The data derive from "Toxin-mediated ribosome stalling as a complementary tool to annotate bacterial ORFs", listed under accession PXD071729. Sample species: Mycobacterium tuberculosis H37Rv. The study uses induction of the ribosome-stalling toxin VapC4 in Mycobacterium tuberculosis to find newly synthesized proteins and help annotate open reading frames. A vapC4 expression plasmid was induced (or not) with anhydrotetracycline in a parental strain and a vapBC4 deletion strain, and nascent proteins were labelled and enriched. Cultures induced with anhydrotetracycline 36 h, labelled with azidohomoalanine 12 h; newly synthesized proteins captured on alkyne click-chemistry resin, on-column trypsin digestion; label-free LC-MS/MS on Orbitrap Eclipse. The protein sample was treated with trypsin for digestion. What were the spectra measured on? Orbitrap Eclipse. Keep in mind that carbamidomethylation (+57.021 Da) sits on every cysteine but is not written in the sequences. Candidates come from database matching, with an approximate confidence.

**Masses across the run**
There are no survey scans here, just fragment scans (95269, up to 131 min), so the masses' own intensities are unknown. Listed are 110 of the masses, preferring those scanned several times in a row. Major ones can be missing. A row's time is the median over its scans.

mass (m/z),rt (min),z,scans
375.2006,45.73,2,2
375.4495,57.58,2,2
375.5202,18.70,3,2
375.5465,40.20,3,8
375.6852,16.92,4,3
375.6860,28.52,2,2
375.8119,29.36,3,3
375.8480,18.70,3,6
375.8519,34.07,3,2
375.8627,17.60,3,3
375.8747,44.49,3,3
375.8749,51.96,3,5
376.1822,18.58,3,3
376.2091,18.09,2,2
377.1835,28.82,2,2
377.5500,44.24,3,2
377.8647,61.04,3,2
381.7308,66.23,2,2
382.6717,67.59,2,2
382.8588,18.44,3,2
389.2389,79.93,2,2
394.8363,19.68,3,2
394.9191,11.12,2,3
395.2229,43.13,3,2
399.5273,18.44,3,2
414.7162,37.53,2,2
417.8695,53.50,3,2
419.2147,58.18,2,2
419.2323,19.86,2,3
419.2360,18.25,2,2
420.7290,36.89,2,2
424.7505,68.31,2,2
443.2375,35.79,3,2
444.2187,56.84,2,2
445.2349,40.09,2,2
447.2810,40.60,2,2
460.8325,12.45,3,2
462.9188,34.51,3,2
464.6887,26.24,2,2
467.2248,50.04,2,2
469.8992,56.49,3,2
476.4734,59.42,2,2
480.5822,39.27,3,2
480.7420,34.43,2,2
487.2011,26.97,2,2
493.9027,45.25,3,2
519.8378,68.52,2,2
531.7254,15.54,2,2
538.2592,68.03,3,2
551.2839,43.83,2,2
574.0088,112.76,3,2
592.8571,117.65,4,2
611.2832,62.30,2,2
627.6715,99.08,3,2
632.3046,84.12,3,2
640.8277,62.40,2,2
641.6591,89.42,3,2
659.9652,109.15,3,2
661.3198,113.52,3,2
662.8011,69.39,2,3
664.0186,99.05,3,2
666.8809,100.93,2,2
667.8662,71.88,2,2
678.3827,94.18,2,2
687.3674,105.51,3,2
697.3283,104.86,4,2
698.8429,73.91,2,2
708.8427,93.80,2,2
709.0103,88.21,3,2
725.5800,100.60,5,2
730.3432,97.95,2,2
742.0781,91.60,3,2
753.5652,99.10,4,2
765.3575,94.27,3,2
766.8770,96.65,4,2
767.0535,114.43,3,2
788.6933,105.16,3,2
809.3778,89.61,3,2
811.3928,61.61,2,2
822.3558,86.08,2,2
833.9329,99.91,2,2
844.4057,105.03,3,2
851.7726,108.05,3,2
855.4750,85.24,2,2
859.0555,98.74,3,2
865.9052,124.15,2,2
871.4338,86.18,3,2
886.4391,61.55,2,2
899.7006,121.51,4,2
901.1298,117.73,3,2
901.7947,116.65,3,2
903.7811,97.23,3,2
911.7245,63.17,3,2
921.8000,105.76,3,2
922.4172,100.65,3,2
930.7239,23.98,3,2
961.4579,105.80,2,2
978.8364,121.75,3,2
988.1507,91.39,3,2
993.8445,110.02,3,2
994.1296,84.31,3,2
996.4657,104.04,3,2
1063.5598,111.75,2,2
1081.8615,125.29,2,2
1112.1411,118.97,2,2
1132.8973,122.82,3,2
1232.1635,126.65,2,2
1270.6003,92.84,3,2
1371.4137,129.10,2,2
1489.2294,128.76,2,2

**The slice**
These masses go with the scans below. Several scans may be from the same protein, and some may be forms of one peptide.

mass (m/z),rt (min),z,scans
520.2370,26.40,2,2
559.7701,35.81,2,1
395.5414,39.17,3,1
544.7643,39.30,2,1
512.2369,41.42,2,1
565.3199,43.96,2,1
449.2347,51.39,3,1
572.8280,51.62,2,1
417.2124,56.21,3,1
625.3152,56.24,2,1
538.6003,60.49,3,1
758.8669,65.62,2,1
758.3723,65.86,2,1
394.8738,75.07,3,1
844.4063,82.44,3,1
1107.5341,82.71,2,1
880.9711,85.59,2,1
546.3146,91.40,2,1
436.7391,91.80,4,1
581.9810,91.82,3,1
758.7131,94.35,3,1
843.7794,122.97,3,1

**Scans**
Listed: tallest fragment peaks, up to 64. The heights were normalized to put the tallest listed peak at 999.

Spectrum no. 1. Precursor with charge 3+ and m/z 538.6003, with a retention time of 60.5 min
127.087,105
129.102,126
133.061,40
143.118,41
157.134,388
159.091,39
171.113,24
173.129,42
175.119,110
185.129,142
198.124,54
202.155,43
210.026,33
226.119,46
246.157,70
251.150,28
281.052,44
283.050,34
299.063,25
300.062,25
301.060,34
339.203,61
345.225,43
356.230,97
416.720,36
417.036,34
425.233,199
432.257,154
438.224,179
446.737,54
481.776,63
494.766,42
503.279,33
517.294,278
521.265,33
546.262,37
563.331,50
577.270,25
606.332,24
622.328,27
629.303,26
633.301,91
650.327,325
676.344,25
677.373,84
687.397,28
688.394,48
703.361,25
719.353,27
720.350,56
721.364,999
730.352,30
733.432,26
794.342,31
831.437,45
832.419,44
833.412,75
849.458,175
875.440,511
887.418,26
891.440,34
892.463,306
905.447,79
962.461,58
Suggested sequence: LHAAGLWATM(ox)QQDR (very likely)
Protein: ATP-dependent Clp protease adapter protein ClpS (clpS, P9WPC1)
Peak identities:
m/z 159.091: immonium W
m/z 175.119: y1
m/z 251.150: b2
m/z 546.262: y4
m/z 563.331: b6
m/z 629.303: y5-CH4SO
m/z 730.352: y6-CH4SO
m/z 794.342: y6

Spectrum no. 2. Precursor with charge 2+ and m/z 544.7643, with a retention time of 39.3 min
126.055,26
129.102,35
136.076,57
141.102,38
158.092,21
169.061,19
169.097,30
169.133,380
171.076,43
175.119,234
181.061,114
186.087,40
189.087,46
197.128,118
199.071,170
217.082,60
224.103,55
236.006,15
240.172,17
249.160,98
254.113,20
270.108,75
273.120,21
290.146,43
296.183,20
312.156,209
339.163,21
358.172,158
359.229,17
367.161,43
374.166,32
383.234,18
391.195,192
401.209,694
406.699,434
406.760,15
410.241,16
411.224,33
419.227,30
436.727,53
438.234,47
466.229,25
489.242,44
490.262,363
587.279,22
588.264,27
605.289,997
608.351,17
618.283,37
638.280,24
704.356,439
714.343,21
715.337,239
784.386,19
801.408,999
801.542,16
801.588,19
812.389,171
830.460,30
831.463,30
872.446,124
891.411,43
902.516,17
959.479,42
Suggested sequence: ESAPVDVTDR (near certain)
Protein: ATP-dependent Clp protease adapter protein ClpS (clpS, P9WPC1)
Peak identities:
m/z 141.102: internal AP-CO
m/z 158.092: y1-NH3
m/z 169.097: internal AP
m/z 169.133: internal PV-CO
m/z 175.119: y1
m/z 189.087: a2
m/z 197.128: internal PV
m/z 199.071: b2-H2O
m/z 217.082: b2
m/z 270.108: b3-H2O
m/z 273.120: y2-NH3
m/z 290.146: y2
m/z 312.156: internal PVD
m/z 367.161: b4-H2O
m/z 374.166: y3-NH3
m/z 391.195: y3
m/z 401.209: y7^2
m/z 411.224: internal PVDV
m/z 436.727: y8^2
m/z 466.229: b5-H2O
m/z 490.262: y4
m/z 587.279: y5-H2O
m/z 588.264: y5-NH3
m/z 605.289: y5
m/z 704.356: y6
m/z 784.386: y7-NH3
m/z 801.408: y7
m/z 872.446: y8
m/z 959.479: y9
Another precursor seems to contribute: YLPPEAQDR [z=2] - y4 489.242, y5 618.283, y6 715.337, y7 812.389

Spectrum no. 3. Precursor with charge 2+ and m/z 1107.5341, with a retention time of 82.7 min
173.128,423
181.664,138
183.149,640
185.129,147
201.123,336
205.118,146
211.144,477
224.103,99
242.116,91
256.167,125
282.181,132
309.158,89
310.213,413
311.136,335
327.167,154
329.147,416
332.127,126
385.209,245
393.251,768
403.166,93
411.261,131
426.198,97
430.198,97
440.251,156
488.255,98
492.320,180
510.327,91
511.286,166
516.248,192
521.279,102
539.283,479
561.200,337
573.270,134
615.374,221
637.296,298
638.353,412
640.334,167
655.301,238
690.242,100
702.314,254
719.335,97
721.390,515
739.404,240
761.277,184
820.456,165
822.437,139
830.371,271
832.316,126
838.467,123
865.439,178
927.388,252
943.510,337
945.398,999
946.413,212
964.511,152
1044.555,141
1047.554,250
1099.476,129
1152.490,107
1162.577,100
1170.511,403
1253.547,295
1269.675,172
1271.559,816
Suggested sequence: LAAEMGEQDPGATPSGSPIVTVS (near certain)
Protein: 4-hydroxy-3-methylbut-2-en-1-yl diphosphate synthase (flavodoxin) (ispG, P9WKG3)
Peak identities:
m/z 185.129: b2
m/z 205.118: y2
m/z 224.103: internal PSG-H2O
m/z 242.116: internal PSG
m/z 256.167: b3
m/z 310.213: internal PIV
m/z 327.167: internal PGAT
m/z 329.147: internal PSGS
m/z 332.127: internal AEM
m/z 385.209: b4
m/z 403.166: internal AAEM
m/z 411.261: internal PIVT
m/z 426.198: internal PSGSP
m/z 488.255: a5
m/z 510.327: internal PIVTV
m/z 516.248: b5
m/z 539.283: internal PSGSPI
m/z 573.270: b6
m/z 615.374: y6
m/z 702.314: b7
m/z 830.371: b8
m/z 927.388: b9-H2O
m/z 943.510: y10
m/z 945.398: b9
m/z 1044.555: y11
m/z 1099.476: b11
m/z 1152.490: b12-H2O
m/z 1170.511: b12
m/z 1253.547: b13-H2O
m/z 1269.675: y14
m/z 1271.559: b13

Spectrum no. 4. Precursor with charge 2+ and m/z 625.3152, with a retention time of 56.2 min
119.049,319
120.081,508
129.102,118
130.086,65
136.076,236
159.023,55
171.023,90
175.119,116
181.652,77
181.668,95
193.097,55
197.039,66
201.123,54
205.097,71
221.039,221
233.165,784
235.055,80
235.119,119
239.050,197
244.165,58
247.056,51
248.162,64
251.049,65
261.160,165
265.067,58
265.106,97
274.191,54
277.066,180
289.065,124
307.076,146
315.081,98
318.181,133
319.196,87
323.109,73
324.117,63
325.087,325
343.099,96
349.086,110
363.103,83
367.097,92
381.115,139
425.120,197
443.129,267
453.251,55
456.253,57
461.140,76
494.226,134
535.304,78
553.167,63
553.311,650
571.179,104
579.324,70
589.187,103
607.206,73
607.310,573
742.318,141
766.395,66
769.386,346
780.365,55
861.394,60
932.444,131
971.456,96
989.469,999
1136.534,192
Suggested sequence: LFGYSEPHATK (near certain)
Protein: ATP-dependent Clp protease adapter protein ClpS (clpS, P9WPC1)
Peak identities:
m/z 120.081: immonium F
m/z 129.102: y1-H2O
m/z 130.086: y1-NH3
m/z 136.076: immonium Y
m/z 205.097: internal FG
m/z 233.165: a2
m/z 235.119: internal PH
m/z 248.162: y2
m/z 261.160: b2
m/z 318.181: b3
m/z 319.196: y3
m/z 456.253: y4
m/z 535.304: y5-H2O
m/z 553.311: y5
m/z 769.386: y7
m/z 932.444: y8
m/z 971.456: y9-H2O
m/z 989.469: y9
m/z 1136.534: y10

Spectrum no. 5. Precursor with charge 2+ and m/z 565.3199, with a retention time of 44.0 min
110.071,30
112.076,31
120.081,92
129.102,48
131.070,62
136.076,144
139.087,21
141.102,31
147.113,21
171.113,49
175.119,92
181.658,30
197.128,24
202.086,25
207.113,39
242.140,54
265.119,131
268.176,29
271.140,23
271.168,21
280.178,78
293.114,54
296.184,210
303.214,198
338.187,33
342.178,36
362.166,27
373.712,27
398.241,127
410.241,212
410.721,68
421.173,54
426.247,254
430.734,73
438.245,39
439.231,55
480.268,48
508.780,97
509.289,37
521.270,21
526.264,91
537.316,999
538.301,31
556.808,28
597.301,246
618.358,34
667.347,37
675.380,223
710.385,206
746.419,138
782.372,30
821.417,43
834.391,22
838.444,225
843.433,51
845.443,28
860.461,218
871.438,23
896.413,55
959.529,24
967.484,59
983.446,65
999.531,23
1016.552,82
Suggested sequence: IGVNAGSLDKR (near certain)
Protein: 4-hydroxy-3-methylbut-2-en-1-yl diphosphate synthase (flavodoxin) (ispG, P9WKG3)
Peak identities:
m/z 171.113: b2
m/z 175.119: y1
m/z 271.140: internal GVN
m/z 303.214: y2
m/z 342.178: internal GVNA
m/z 373.712: y7^2
m/z 430.734: y8^2
m/z 480.268: y9^2
m/z 508.780: y10^2
m/z 556.808: prec-NH3^2
m/z 618.358: y5
m/z 675.380: y6
m/z 746.419: y7
m/z 843.433: y8-NH3
m/z 860.461: y8
m/z 959.529: y9
m/z 999.531: y10-NH3
m/z 1016.552: y10
Another precursor seems to contribute: YEQIASTYR [z=2] - b2 293.114, b3 421.173, y3 439.231, y4 526.264, y5 597.301, y6 710.385, y7 838.444, y8 967.484

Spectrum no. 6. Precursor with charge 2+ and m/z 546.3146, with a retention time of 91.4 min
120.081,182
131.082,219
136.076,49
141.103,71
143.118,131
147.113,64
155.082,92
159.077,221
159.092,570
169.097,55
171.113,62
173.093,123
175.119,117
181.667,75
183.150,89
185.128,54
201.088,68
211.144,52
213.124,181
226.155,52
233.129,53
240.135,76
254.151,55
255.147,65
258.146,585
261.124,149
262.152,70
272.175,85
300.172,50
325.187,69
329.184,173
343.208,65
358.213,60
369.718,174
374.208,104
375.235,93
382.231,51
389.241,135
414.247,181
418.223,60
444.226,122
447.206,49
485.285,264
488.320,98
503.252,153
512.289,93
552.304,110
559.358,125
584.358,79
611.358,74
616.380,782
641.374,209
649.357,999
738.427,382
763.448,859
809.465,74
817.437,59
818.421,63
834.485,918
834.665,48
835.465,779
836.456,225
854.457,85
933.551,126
Suggested sequence: SAVAFGALLSR (near certain)
Protein: 4-hydroxy-3-methylbut-2-en-1-yl diphosphate synthase (flavodoxin) (ispG, P9WKG3)
Peak identities:
m/z 120.081: immonium F
m/z 131.082: a2
m/z 143.118: internal AV-CO
m/z 159.077: b2
m/z 171.113: internal AV
m/z 175.119: y1
m/z 185.128: internal AL
m/z 240.135: b3-H2O
m/z 258.146: b3
m/z 262.152: y2
m/z 329.184: b4
m/z 358.213: y3-NH3
m/z 375.235: y3
m/z 382.231: y7^2
m/z 488.320: y4
m/z 559.358: y5
m/z 616.380: y6
m/z 763.448: y7
m/z 834.485: y8
m/z 933.551: y9
Another precursor seems to contribute: SGLWPYLEK [z=2] - y1 147.113, y3 389.241, b4 444.226, y4 552.304, y5 649.357

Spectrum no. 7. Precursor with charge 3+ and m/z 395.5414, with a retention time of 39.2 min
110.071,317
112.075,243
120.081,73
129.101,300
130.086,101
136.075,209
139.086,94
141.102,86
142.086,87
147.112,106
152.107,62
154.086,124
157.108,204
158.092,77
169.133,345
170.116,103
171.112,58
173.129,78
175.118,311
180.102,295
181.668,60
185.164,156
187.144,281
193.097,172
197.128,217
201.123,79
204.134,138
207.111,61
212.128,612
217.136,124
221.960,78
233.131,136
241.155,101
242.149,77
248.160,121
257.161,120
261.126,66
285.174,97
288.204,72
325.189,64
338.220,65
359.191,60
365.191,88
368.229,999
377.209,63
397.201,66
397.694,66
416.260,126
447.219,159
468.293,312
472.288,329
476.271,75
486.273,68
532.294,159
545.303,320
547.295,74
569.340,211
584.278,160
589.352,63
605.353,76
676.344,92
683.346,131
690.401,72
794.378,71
Suggested sequence: LM(ox)LQVHNEGK (near certain)
Protein: ATP-dependent Clp protease adapter protein ClpS (clpS, P9WPC1)
Peak identities:
m/z 110.071: immonium H
m/z 129.101: y1-H2O
m/z 130.086: y1-NH3
m/z 147.112: y1
m/z 197.128: b2-CH4SO
m/z 204.134: y2
m/z 233.131: a2
m/z 261.126: b2
m/z 397.201: y7-H2O^2
m/z 397.694: y7-NH3^2
m/z 447.219: y4
m/z 584.278: y5
m/z 683.346: y6
m/z 794.378: y7-NH3

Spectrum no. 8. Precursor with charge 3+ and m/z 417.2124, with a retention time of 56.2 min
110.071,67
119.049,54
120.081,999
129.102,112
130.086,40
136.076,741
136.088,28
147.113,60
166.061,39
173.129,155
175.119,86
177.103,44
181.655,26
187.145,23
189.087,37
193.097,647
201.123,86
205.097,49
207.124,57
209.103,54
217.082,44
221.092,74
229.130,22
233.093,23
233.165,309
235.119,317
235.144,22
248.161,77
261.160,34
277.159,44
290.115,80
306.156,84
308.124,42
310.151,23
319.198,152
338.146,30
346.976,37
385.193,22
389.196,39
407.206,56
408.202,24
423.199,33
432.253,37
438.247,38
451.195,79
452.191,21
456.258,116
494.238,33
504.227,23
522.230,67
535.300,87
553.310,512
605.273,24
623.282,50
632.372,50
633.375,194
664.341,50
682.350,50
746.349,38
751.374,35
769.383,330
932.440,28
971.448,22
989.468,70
Same neutral mass as scan 4, at another charge and at about the same time. Shared peaks include scan 4's b2, y2, y3, y4, y5, y7, y8 and y9.
Suggested sequence: LFGYSEPHATK (near certain)
Protein: ATP-dependent Clp protease adapter protein ClpS (clpS, P9WPC1)
Peak identities:
m/z 110.071: immonium H
m/z 120.081: immonium F
m/z 129.102: y1-H2O
m/z 130.086: y1-NH3
m/z 136.076: immonium Y
m/z 147.113: y1
m/z 177.103: internal FG-CO
m/z 189.087: internal SE-CO
m/z 193.097: internal GY-CO
m/z 205.097: internal FG
m/z 207.124: internal PH-CO
m/z 209.103: internal HA
m/z 217.082: internal SE
m/z 221.092: internal GY
m/z 233.165: a2
m/z 235.119: internal PH
m/z 248.161: y2
m/z 261.160: b2
m/z 277.159: y5^2
m/z 290.115: internal GYS-H2O
m/z 306.156: internal PHA
m/z 308.124: internal GYS
m/z 310.151: internal HAT
m/z 319.198: y3
m/z 385.193: y7^2
m/z 407.206: internal PHAT
m/z 438.247: y4-H2O
m/z 451.195: internal SEPH
m/z 456.258: y4
m/z 535.300: y5-H2O
m/z 553.310: y5
m/z 664.341: y6-H2O
m/z 682.350: y6
m/z 751.374: y7-H2O
m/z 769.383: y7
m/z 932.440: y8
m/z 971.448: y9-H2O
m/z 989.468: y9

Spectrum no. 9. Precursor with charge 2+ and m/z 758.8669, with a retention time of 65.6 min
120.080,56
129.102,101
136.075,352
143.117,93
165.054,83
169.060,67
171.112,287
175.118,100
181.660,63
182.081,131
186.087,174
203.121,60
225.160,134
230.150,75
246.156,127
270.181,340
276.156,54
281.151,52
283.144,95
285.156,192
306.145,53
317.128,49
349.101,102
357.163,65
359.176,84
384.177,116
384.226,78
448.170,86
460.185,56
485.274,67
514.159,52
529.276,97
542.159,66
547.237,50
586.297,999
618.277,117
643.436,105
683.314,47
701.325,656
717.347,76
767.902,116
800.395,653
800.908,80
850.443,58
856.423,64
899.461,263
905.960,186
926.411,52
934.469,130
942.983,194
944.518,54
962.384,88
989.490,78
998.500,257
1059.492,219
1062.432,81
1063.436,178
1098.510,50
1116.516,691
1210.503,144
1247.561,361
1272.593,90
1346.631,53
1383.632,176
Suggested sequence: VAVMGCVVN(deam)GPGEAR (near certain)
Protein: 4-hydroxy-3-methylbut-2-en-1-yl diphosphate synthase (flavodoxin) (ispG, P9WKG3)
Peak identities:
m/z 143.117: a2
m/z 171.112: b2
m/z 175.118: y1
m/z 246.156: y2
m/z 270.181: b3
m/z 317.128: internal GCV
m/z 349.101: internal MGC
m/z 359.176: internal CVV
m/z 448.170: internal VMGC
m/z 529.276: y5
m/z 586.297: y6
m/z 618.277: b6
m/z 683.314: y7-H2O
m/z 701.325: y7
m/z 717.347: b7
m/z 800.395: y8
m/z 899.461: y9
m/z 1059.492: y10
m/z 1098.510: y11-H2O
m/z 1116.516: y11
m/z 1247.561: y12
m/z 1346.631: y13

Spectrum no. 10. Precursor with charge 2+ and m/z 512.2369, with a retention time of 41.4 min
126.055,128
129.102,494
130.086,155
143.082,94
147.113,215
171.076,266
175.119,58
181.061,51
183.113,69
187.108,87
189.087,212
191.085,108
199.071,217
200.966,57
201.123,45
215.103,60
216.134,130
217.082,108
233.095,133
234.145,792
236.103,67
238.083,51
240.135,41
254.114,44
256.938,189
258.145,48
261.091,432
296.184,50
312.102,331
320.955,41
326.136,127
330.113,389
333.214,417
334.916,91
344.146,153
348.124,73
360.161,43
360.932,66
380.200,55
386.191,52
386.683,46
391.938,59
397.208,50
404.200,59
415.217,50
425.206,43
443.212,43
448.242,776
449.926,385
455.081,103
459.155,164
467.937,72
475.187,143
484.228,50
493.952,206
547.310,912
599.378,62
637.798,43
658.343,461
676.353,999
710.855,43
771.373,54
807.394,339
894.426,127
Suggested sequence: ESMEVDVSK (near certain)
Protein: ATP-dependent Clp protease adapter protein ClpS (clpS, P9WPC1)
Peak identities:
m/z 129.102: y1-H2O
m/z 130.086: y1-NH3
m/z 147.113: y1
m/z 187.108: internal VS
m/z 189.087: a2
m/z 199.071: b2-H2O
m/z 215.103: internal VD
m/z 216.134: y2-H2O
m/z 217.082: b2
m/z 233.095: internal ME-CO
m/z 234.145: y2
m/z 261.091: internal ME
m/z 326.136: internal EVD-H2O
m/z 330.113: b3-H2O
m/z 333.214: y3
m/z 344.146: internal EVD
m/z 348.124: b3
m/z 360.161: internal MEV
m/z 404.200: y7^2
m/z 443.212: internal EVDV
m/z 448.242: y4
m/z 459.155: b4-H2O
m/z 475.187: internal MEVD
m/z 547.310: y5
m/z 658.343: y6-H2O
m/z 676.353: y6
m/z 807.394: y7
m/z 894.426: y8

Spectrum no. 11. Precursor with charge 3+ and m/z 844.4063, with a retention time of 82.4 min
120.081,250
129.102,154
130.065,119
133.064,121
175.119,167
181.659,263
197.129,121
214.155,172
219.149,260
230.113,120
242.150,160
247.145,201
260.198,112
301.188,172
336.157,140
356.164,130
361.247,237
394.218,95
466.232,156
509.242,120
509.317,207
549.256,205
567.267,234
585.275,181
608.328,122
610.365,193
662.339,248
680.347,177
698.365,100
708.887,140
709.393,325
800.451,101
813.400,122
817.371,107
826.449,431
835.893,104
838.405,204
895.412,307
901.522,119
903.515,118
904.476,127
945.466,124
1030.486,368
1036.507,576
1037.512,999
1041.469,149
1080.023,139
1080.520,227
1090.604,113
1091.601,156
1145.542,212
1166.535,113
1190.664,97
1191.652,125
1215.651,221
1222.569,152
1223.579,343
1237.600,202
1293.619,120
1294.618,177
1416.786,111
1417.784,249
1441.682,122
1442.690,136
Suggested sequence: QLMVGNVGVGSDHPVSVQSMCTTK (very likely)
Protein: 4-hydroxy-3-methylbut-2-en-1-yl diphosphate synthase (flavodoxin) (ispG, P9WKG3)
Peak identities:
m/z 129.102: y1-H2O
m/z 214.155: a2
m/z 242.150: b2
m/z 356.164: b3-NH3
m/z 509.242: y4
m/z 817.371: y15^2
m/z 838.405: prec-H2O^3
m/z 895.412: y17^2
m/z 1030.486: y20^2
m/z 1041.469: y9
m/z 1080.023: y21^2
m/z 1080.520: y21^2 isotope
m/z 1145.542: y22^2
m/z 1237.600: y11
m/z 1294.618: b13

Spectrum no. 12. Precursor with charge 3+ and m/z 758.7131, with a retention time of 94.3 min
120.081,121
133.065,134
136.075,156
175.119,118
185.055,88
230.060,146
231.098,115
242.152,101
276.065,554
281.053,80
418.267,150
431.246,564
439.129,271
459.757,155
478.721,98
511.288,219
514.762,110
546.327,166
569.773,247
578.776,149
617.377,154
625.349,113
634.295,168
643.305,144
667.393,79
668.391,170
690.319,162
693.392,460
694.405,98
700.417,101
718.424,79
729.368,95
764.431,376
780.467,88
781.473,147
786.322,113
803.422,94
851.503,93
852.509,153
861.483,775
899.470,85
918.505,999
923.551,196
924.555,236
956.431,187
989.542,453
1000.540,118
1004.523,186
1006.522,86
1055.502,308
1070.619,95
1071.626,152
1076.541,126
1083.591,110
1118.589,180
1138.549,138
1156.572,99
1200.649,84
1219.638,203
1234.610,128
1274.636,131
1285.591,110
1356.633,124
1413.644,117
Suggested sequence: CDYPLHLGVTEAGPAFQGTIK (near certain)
Protein: 4-hydroxy-3-methylbut-2-en-1-yl diphosphate synthase (flavodoxin) (ispG, P9WKG3)
Peak identities:
m/z 120.081: immonium F
m/z 136.075: immonium Y
m/z 231.098: internal TE
m/z 276.065: b2
m/z 418.267: y4
m/z 431.246: y8^2
m/z 439.129: b3
m/z 459.757: y9^2
m/z 478.721: b8^2
m/z 546.327: y5
m/z 569.773: b10-H2O^2
m/z 578.776: b10^2
m/z 617.377: internal PLHLGV
m/z 634.295: b11-H2O^2
m/z 643.305: b11^2
m/z 693.392: y6
m/z 764.431: y7
m/z 786.322: b6
m/z 861.483: y8
m/z 918.505: y9
m/z 956.431: b8
m/z 989.542: y10
m/z 1055.502: b9
m/z 1118.589: y11
m/z 1138.549: b10-H2O
m/z 1219.638: y12
m/z 1285.591: b11
m/z 1356.633: b12
m/z 1413.644: b13

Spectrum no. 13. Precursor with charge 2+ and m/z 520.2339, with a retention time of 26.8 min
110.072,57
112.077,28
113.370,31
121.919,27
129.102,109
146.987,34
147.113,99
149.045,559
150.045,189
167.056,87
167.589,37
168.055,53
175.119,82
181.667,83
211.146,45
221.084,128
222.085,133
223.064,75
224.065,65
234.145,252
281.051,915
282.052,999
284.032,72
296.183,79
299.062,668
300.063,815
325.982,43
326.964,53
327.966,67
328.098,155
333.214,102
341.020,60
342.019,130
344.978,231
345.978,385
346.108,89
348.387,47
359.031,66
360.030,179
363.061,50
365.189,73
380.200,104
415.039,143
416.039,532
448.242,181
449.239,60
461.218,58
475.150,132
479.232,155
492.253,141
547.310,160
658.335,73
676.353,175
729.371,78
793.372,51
Against scan 10, this peptide measures about 15.99 Da heavier. Recurring here: that scan's y1, y2, y3, y4, y5 and y6.
Suggested sequence: ESM(ox)EVDVSK (very likely)
Protein: ATP-dependent Clp protease adapter protein ClpS (clpS, P9WPC1)
Peak identities:
m/z 129.102: y1-H2O
m/z 147.113: y1
m/z 234.145: y2
m/z 333.214: y3
m/z 346.108: b3-H2O
m/z 448.242: y4
m/z 475.150: b4-H2O
m/z 547.310: y5
m/z 676.353: y6

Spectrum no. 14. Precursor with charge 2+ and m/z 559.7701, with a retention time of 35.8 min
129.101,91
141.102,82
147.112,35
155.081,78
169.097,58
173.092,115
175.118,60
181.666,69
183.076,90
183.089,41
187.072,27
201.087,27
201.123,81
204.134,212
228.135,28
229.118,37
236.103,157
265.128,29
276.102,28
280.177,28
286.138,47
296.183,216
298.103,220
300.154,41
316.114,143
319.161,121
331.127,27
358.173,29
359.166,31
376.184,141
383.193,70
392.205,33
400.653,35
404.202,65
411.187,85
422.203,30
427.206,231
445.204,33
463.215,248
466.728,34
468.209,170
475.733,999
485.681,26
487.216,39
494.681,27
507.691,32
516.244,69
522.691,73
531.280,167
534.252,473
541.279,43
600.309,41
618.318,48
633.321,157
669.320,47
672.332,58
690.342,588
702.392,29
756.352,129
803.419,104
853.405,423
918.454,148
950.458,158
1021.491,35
Suggested sequence: EADLGVASGN(deam)GK (near certain)
Protein: 4-hydroxy-3-methylbut-2-en-1-yl diphosphate synthase (flavodoxin) (ispG, P9WKG3)
Peak identities:
m/z 129.101: y1-H2O
m/z 147.112: y1
m/z 173.092: a2
m/z 183.076: b2-H2O
m/z 187.072: internal AD
m/z 201.087: b2
m/z 201.123: internal DL-CO
m/z 204.134: y2
m/z 228.135: internal GVA
m/z 229.118: internal DL
m/z 286.138: internal DLG
m/z 298.103: b3-H2O
m/z 300.154: internal ADL
m/z 316.114: b3
m/z 319.161: y3
m/z 331.127: internal ASGN(deam)
m/z 358.173: y4-H2O
m/z 376.184: y4
m/z 411.187: b4-H2O
m/z 445.204: y5-H2O
m/z 463.215: y5
m/z 468.209: b5-H2O
m/z 516.244: y6-H2O
m/z 534.252: y6
m/z 633.321: y7
m/z 672.332: y8-H2O
m/z 690.342: y8
m/z 803.419: y9
m/z 918.454: y10

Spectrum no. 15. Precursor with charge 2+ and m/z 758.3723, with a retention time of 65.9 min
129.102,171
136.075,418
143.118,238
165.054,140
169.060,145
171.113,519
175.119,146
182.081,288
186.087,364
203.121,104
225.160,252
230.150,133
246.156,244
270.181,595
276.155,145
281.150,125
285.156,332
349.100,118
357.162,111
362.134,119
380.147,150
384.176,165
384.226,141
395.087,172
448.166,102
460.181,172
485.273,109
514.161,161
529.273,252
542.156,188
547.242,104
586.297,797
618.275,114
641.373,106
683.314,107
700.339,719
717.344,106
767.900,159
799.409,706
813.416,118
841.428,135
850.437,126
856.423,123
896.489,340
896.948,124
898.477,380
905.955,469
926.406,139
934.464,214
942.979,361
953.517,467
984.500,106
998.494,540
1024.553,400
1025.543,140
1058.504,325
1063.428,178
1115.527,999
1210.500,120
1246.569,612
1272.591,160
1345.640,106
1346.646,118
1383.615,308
Against scan 9, this peptide measures about 0.99 Da lighter. The peaks in common include that scan's b2, b3, b6, b7, y1, y2, y5 and y6. Moved by the same mass: that scan's y7 to 700.339, y8 to 799.409, y9 to 898.477, y10 to 1058.504, y11 to 1115.527.
Suggested sequence: VAVMGCVVNGPGEAR (near certain)
Protein: 4-hydroxy-3-methylbut-2-en-1-yl diphosphate synthase (flavodoxin) (ispG, P9WKG3)
Peak identities:
m/z 143.118: a2
m/z 171.113: b2
m/z 175.119: y1
m/z 246.156: y2
m/z 270.181: b3
m/z 349.100: internal MGC
m/z 448.166: internal VMGC
m/z 529.273: y5
m/z 586.297: y6
m/z 618.275: b6
m/z 683.314: y7-NH3
m/z 700.339: y7
m/z 717.344: b7
m/z 799.409: y8
m/z 898.477: y9
m/z 1058.504: y10
m/z 1115.527: y11
m/z 1246.569: y12
m/z 1345.640: y13
m/z 1346.646: y13 isotope
Another precursor seems to contribute: YDTIAGPASPAANLR [z=2] - b3 380.147, y6 641.373, y10 953.517, y11 1024.553

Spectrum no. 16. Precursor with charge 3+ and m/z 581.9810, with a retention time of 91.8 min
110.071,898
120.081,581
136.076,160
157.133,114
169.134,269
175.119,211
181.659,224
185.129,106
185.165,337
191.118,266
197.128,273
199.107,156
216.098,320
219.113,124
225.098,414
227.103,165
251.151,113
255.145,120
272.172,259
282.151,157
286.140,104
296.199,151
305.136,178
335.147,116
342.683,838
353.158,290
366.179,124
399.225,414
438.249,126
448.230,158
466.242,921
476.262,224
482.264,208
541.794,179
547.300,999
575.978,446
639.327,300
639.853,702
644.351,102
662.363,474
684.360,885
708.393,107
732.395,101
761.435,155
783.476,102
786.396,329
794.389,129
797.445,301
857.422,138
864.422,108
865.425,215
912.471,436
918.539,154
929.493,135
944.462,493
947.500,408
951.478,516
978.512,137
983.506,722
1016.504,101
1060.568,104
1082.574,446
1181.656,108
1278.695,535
Suggested sequence: HSQIPVVADIHFQPR (near certain)
Protein: 4-hydroxy-3-methylbut-2-en-1-yl diphosphate synthase (flavodoxin) (ispG, P9WKG3)
Peak identities:
m/z 110.071: immonium H
m/z 120.081: immonium F
m/z 169.134: internal PV-CO
m/z 175.119: y1
m/z 197.128: internal PV
m/z 216.098: internal SQ
m/z 225.098: b2
m/z 251.151: internal IH
m/z 255.145: y2-NH3
m/z 272.172: y2
m/z 282.151: b5^2
m/z 286.140: internal VAD
m/z 296.199: internal PVV
m/z 335.147: b3-H2O
m/z 342.683: y5^2
m/z 353.158: b3
m/z 366.179: internal DIH
m/z 399.225: y6^2
m/z 438.249: a4
m/z 448.230: b4-H2O
m/z 466.242: b4
m/z 482.264: internal PVVAD
m/z 541.794: y9^2
m/z 547.300: y4
m/z 575.978: prec-H2O^3
m/z 639.853: y11^2
m/z 644.351: b6-H2O
m/z 662.363: b6
m/z 684.360: y5
m/z 761.435: b7
m/z 797.445: y6
m/z 912.471: y7
m/z 929.493: b9-H2O
m/z 947.500: b9
m/z 983.506: y8
m/z 1082.574: y9
m/z 1278.695: y11
Another precursor seems to contribute: FASAFYGPFR [z=2] - b2 219.113, y4 476.262, y5 639.327, y6 786.396, y8 944.462

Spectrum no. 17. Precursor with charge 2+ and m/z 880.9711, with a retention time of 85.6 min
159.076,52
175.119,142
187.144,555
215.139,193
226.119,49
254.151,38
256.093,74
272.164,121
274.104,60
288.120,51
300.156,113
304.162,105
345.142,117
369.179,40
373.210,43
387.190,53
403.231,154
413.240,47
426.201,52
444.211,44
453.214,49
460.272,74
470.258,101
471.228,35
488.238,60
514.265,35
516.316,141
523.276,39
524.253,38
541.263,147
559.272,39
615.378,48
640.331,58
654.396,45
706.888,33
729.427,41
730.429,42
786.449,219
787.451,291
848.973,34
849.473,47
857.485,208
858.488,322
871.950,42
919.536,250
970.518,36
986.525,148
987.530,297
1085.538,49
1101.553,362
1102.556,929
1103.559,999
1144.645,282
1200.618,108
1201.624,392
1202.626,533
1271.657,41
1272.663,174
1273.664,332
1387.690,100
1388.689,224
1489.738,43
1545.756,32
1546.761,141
Suggested sequence: (ac)-TVGLGM(ox)PQPPAPTLAPR (very likely)
Protein: 4-hydroxy-3-methylbut-2-en-1-yl diphosphate synthase (flavodoxin) (ispG, P9WKG3)
Peak identities:
m/z 175.119: y1
m/z 215.139: a2
m/z 272.164: a3
m/z 300.156: b3
m/z 403.231: y8-NH3^2
m/z 413.240: b4
m/z 460.272: y9^2
m/z 470.258: b5
m/z 654.396: y6
m/z 848.973: prec-CH4SO^2
m/z 849.473: prec-CH4SO^2 isotope
m/z 919.536: y9
m/z 1144.645: y11
m/z 1273.664: y12-H2O
Another precursor seems to contribute: TLGTDAVDEAGNVIVER [z=2] - y2 304.162, b4 373.210, b5 488.238, y4 516.316, b6 559.272, y5 615.378, y6 729.427, y7 786.449, y8 857.485, y9 986.525, y10 1101.553, y11 1200.618, y12 1271.657

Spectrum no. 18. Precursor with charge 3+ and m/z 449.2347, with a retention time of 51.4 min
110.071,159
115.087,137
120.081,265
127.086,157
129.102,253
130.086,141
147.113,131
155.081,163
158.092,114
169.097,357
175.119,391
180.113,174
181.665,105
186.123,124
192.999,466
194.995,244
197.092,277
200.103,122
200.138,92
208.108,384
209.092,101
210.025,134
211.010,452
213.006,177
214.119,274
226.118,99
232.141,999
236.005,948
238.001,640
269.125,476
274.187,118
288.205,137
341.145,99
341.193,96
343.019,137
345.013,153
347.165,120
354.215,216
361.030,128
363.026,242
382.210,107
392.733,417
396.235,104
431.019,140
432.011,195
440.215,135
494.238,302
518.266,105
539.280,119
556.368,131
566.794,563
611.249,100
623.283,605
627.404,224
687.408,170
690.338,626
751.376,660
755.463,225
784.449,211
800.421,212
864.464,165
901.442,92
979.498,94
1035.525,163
Suggested sequence: VNPGNIKEFDGR (near certain)
Protein: 4-hydroxy-3-methylbut-2-en-1-yl diphosphate synthase (flavodoxin) (ispG, P9WKG3)
Peak identities:
m/z 120.081: immonium F
m/z 158.092: y1-NH3
m/z 175.119: y1
m/z 186.123: a2
m/z 197.092: b2-NH3
m/z 214.119: b2
m/z 232.141: y2
m/z 269.125: internal NPG
m/z 347.165: y3
m/z 382.210: internal PGNI
m/z 494.238: y4
m/z 518.266: y9^2
m/z 566.794: y10^2
m/z 623.283: y5
m/z 751.376: y6
m/z 864.464: y7
m/z 1035.525: y9

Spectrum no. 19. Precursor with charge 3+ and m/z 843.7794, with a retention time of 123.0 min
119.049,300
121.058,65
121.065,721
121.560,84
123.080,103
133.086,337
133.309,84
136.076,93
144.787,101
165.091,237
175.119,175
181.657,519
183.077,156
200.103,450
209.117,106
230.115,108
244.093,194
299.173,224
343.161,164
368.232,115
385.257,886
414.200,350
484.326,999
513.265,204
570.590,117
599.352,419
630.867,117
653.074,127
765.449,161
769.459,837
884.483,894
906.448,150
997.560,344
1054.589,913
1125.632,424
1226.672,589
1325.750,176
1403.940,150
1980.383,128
Suggested sequence: AQVDVYTLANEVTAGLDGLDVPLR (near certain)
Protein: 4-hydroxy-3-methylbut-2-en-1-yl diphosphate synthase (flavodoxin) (ispG, P9WKG3)
Peak identities:
m/z 136.076: immonium Y
m/z 175.119: y1
m/z 183.077: b2-NH3
m/z 200.103: b2
m/z 230.115: internal TAG
m/z 244.093: internal NE
m/z 299.173: b3
m/z 343.161: internal QVD
m/z 368.232: y3-NH3
m/z 385.257: y3
m/z 414.200: b4
m/z 484.326: y4
m/z 513.265: b5
m/z 599.352: y5
m/z 769.459: y7
m/z 884.483: y8
m/z 997.560: y9
m/z 1054.589: y10
m/z 1125.632: y11
m/z 1226.672: y12
m/z 1325.750: y13

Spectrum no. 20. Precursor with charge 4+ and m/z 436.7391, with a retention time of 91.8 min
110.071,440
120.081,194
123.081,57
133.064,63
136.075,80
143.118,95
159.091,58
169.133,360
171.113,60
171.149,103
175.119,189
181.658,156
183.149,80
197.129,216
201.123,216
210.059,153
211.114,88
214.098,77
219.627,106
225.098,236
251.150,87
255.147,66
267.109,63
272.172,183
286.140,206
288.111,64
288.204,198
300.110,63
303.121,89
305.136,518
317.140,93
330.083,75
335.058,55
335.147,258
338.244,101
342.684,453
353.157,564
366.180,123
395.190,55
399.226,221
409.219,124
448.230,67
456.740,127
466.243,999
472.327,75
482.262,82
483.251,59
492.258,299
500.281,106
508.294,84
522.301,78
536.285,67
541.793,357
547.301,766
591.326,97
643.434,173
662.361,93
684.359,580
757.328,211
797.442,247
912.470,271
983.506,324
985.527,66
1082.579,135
The same neutral mass as scan 16, at another charge and at about the same time. The peaks in common include that scan's y5, y5^2, y6, y6^2, y7, y8, y9 and y9^2.
Suggested sequence: HSQIPVVADIHFQPR (near certain)
Protein: 4-hydroxy-3-methylbut-2-en-1-yl diphosphate synthase (flavodoxin) (ispG, P9WKG3)
Peak identities:
m/z 110.071: immonium H
m/z 120.081: immonium F
m/z 143.118: internal VA-CO
m/z 169.133: internal PV-CO
m/z 171.113: internal VA
m/z 175.119: y1
m/z 197.129: internal PV
m/z 225.098: b2
m/z 251.150: internal IH
m/z 255.147: y2-NH3
m/z 272.172: y2
m/z 286.140: internal VAD
m/z 335.147: b3-H2O
m/z 342.684: y5^2
m/z 353.157: b3
m/z 366.180: internal DIH
m/z 399.226: y6^2
m/z 448.230: b4-H2O
m/z 456.740: y7^2
m/z 466.243: b4
m/z 482.262: internal PVVAD
m/z 483.251: y8-H2O^2
m/z 492.258: y8^2
m/z 541.793: y9^2
m/z 547.301: y4
m/z 591.326: y10^2
m/z 662.361: b6
m/z 684.359: y5
m/z 797.442: y6
m/z 912.470: y7
m/z 983.506: y8
m/z 1082.579: y9

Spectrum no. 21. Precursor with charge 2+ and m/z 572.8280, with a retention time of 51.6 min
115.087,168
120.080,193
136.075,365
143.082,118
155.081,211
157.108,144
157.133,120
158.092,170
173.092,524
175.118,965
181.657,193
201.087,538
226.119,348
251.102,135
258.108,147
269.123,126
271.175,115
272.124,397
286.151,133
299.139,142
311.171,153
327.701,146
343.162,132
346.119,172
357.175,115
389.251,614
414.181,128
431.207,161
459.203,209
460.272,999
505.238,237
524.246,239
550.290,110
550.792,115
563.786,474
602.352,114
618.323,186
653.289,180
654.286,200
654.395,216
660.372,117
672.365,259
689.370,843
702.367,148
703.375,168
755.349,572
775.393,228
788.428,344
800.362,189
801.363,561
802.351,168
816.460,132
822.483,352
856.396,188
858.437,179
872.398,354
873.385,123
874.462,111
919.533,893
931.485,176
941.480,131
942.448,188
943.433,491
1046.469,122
Compared with scan 17, the neutral mass is about 616.29 Da lighter. Recurring here: that scan's y1, y6, y9 and y9^2.
Suggested sequence: PQPPAPTLAPR (near certain)
Protein: 4-hydroxy-3-methylbut-2-en-1-yl diphosphate synthase (flavodoxin) (ispG, P9WKG3)
Peak identities:
m/z 157.108: y1-H2O
m/z 158.092: y1-NH3
m/z 175.118: y1
m/z 226.119: b2
m/z 327.701: y6^2
m/z 460.272: y9^2
m/z 654.395: y6
m/z 689.370: b7
m/z 822.483: y8
m/z 919.533: y9
Another precursor seems to contribute: AEAAFEYADR [z=2] - b2 201.087, b3 272.124, b4 343.162, y4 524.246, y5 653.289, y6 800.362

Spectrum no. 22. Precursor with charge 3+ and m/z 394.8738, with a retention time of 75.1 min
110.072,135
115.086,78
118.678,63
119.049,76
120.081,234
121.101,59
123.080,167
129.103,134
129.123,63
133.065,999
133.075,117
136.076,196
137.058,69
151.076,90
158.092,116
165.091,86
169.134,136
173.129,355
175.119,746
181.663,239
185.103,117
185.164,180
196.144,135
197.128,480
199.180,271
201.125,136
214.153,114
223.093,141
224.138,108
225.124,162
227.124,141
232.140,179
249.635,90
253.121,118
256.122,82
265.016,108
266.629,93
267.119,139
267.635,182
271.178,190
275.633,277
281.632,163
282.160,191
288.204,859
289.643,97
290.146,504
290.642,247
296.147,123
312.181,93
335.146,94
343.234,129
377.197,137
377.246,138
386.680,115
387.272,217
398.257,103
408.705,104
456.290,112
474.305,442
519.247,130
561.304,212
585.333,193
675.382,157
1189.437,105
Suggested sequence: no confident match

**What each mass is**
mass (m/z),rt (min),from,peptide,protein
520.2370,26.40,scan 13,ESM(ox)EVDVSK,clpS
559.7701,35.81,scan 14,EADLGVASGN(deam)GK,ispG
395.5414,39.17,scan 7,LM(ox)LQVHNEGK,clpS
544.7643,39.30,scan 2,ESAPVDVTDR,clpS
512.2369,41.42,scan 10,ESMEVDVSK,clpS
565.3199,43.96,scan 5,IGVNAGSLDKR,ispG
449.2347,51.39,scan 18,VNPGNIKEFDGR,ispG
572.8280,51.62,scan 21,PQPPAPTLAPR,ispG
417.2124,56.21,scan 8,LFGYSEPHATK,clpS
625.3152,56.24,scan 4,LFGYSEPHATK,clpS
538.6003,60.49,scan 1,LHAAGLWATM(ox)QQDR,clpS
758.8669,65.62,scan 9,VAVMGCVVN(deam)GPGEAR,ispG
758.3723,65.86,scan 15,VAVMGCVVNGPGEAR,ispG
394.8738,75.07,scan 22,no label,-
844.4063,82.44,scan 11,QLMVGNVGVGSDHPVSVQSMCTTK,ispG
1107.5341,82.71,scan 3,LAAEMGEQDPGATPSGSPIVTVS,ispG
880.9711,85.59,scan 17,(ac)-TVGLGM(ox)PQPPAPTLAPR,ispG
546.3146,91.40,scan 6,SAVAFGALLSR,ispG
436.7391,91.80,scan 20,HSQIPVVADIHFQPR,ispG
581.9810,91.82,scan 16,HSQIPVVADIHFQPR,ispG
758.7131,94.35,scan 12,CDYPLHLGVTEAGPAFQGTIK,ispG
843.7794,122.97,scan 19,AQVDVYTLANEVTAGLDGLDVPLR,ispG

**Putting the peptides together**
- Scans 1, 2, 4, 7, 8, 10 and 13: 5 peptides of ATP-dependent Clp protease adapter protein ClpS (clpS, P9WPC1). These scans cover residues 17-26, 50-70 and 79-101 of its 101 residues.
- Scans 3, 5, 6, 9, 11, 12, 14, 15, 16, 17, 18, 19, 20 and 21: 12 peptides of 4-hydroxy-3-methylbut-2-en-1-yl diphosphate synthase (flavodoxin) (ispG, P9WKG3). These scans cover residues 2-18, 23-46, 87-101, 116-127, 144-154, 209-240, 286-336 and 365-387 of its 387 residues.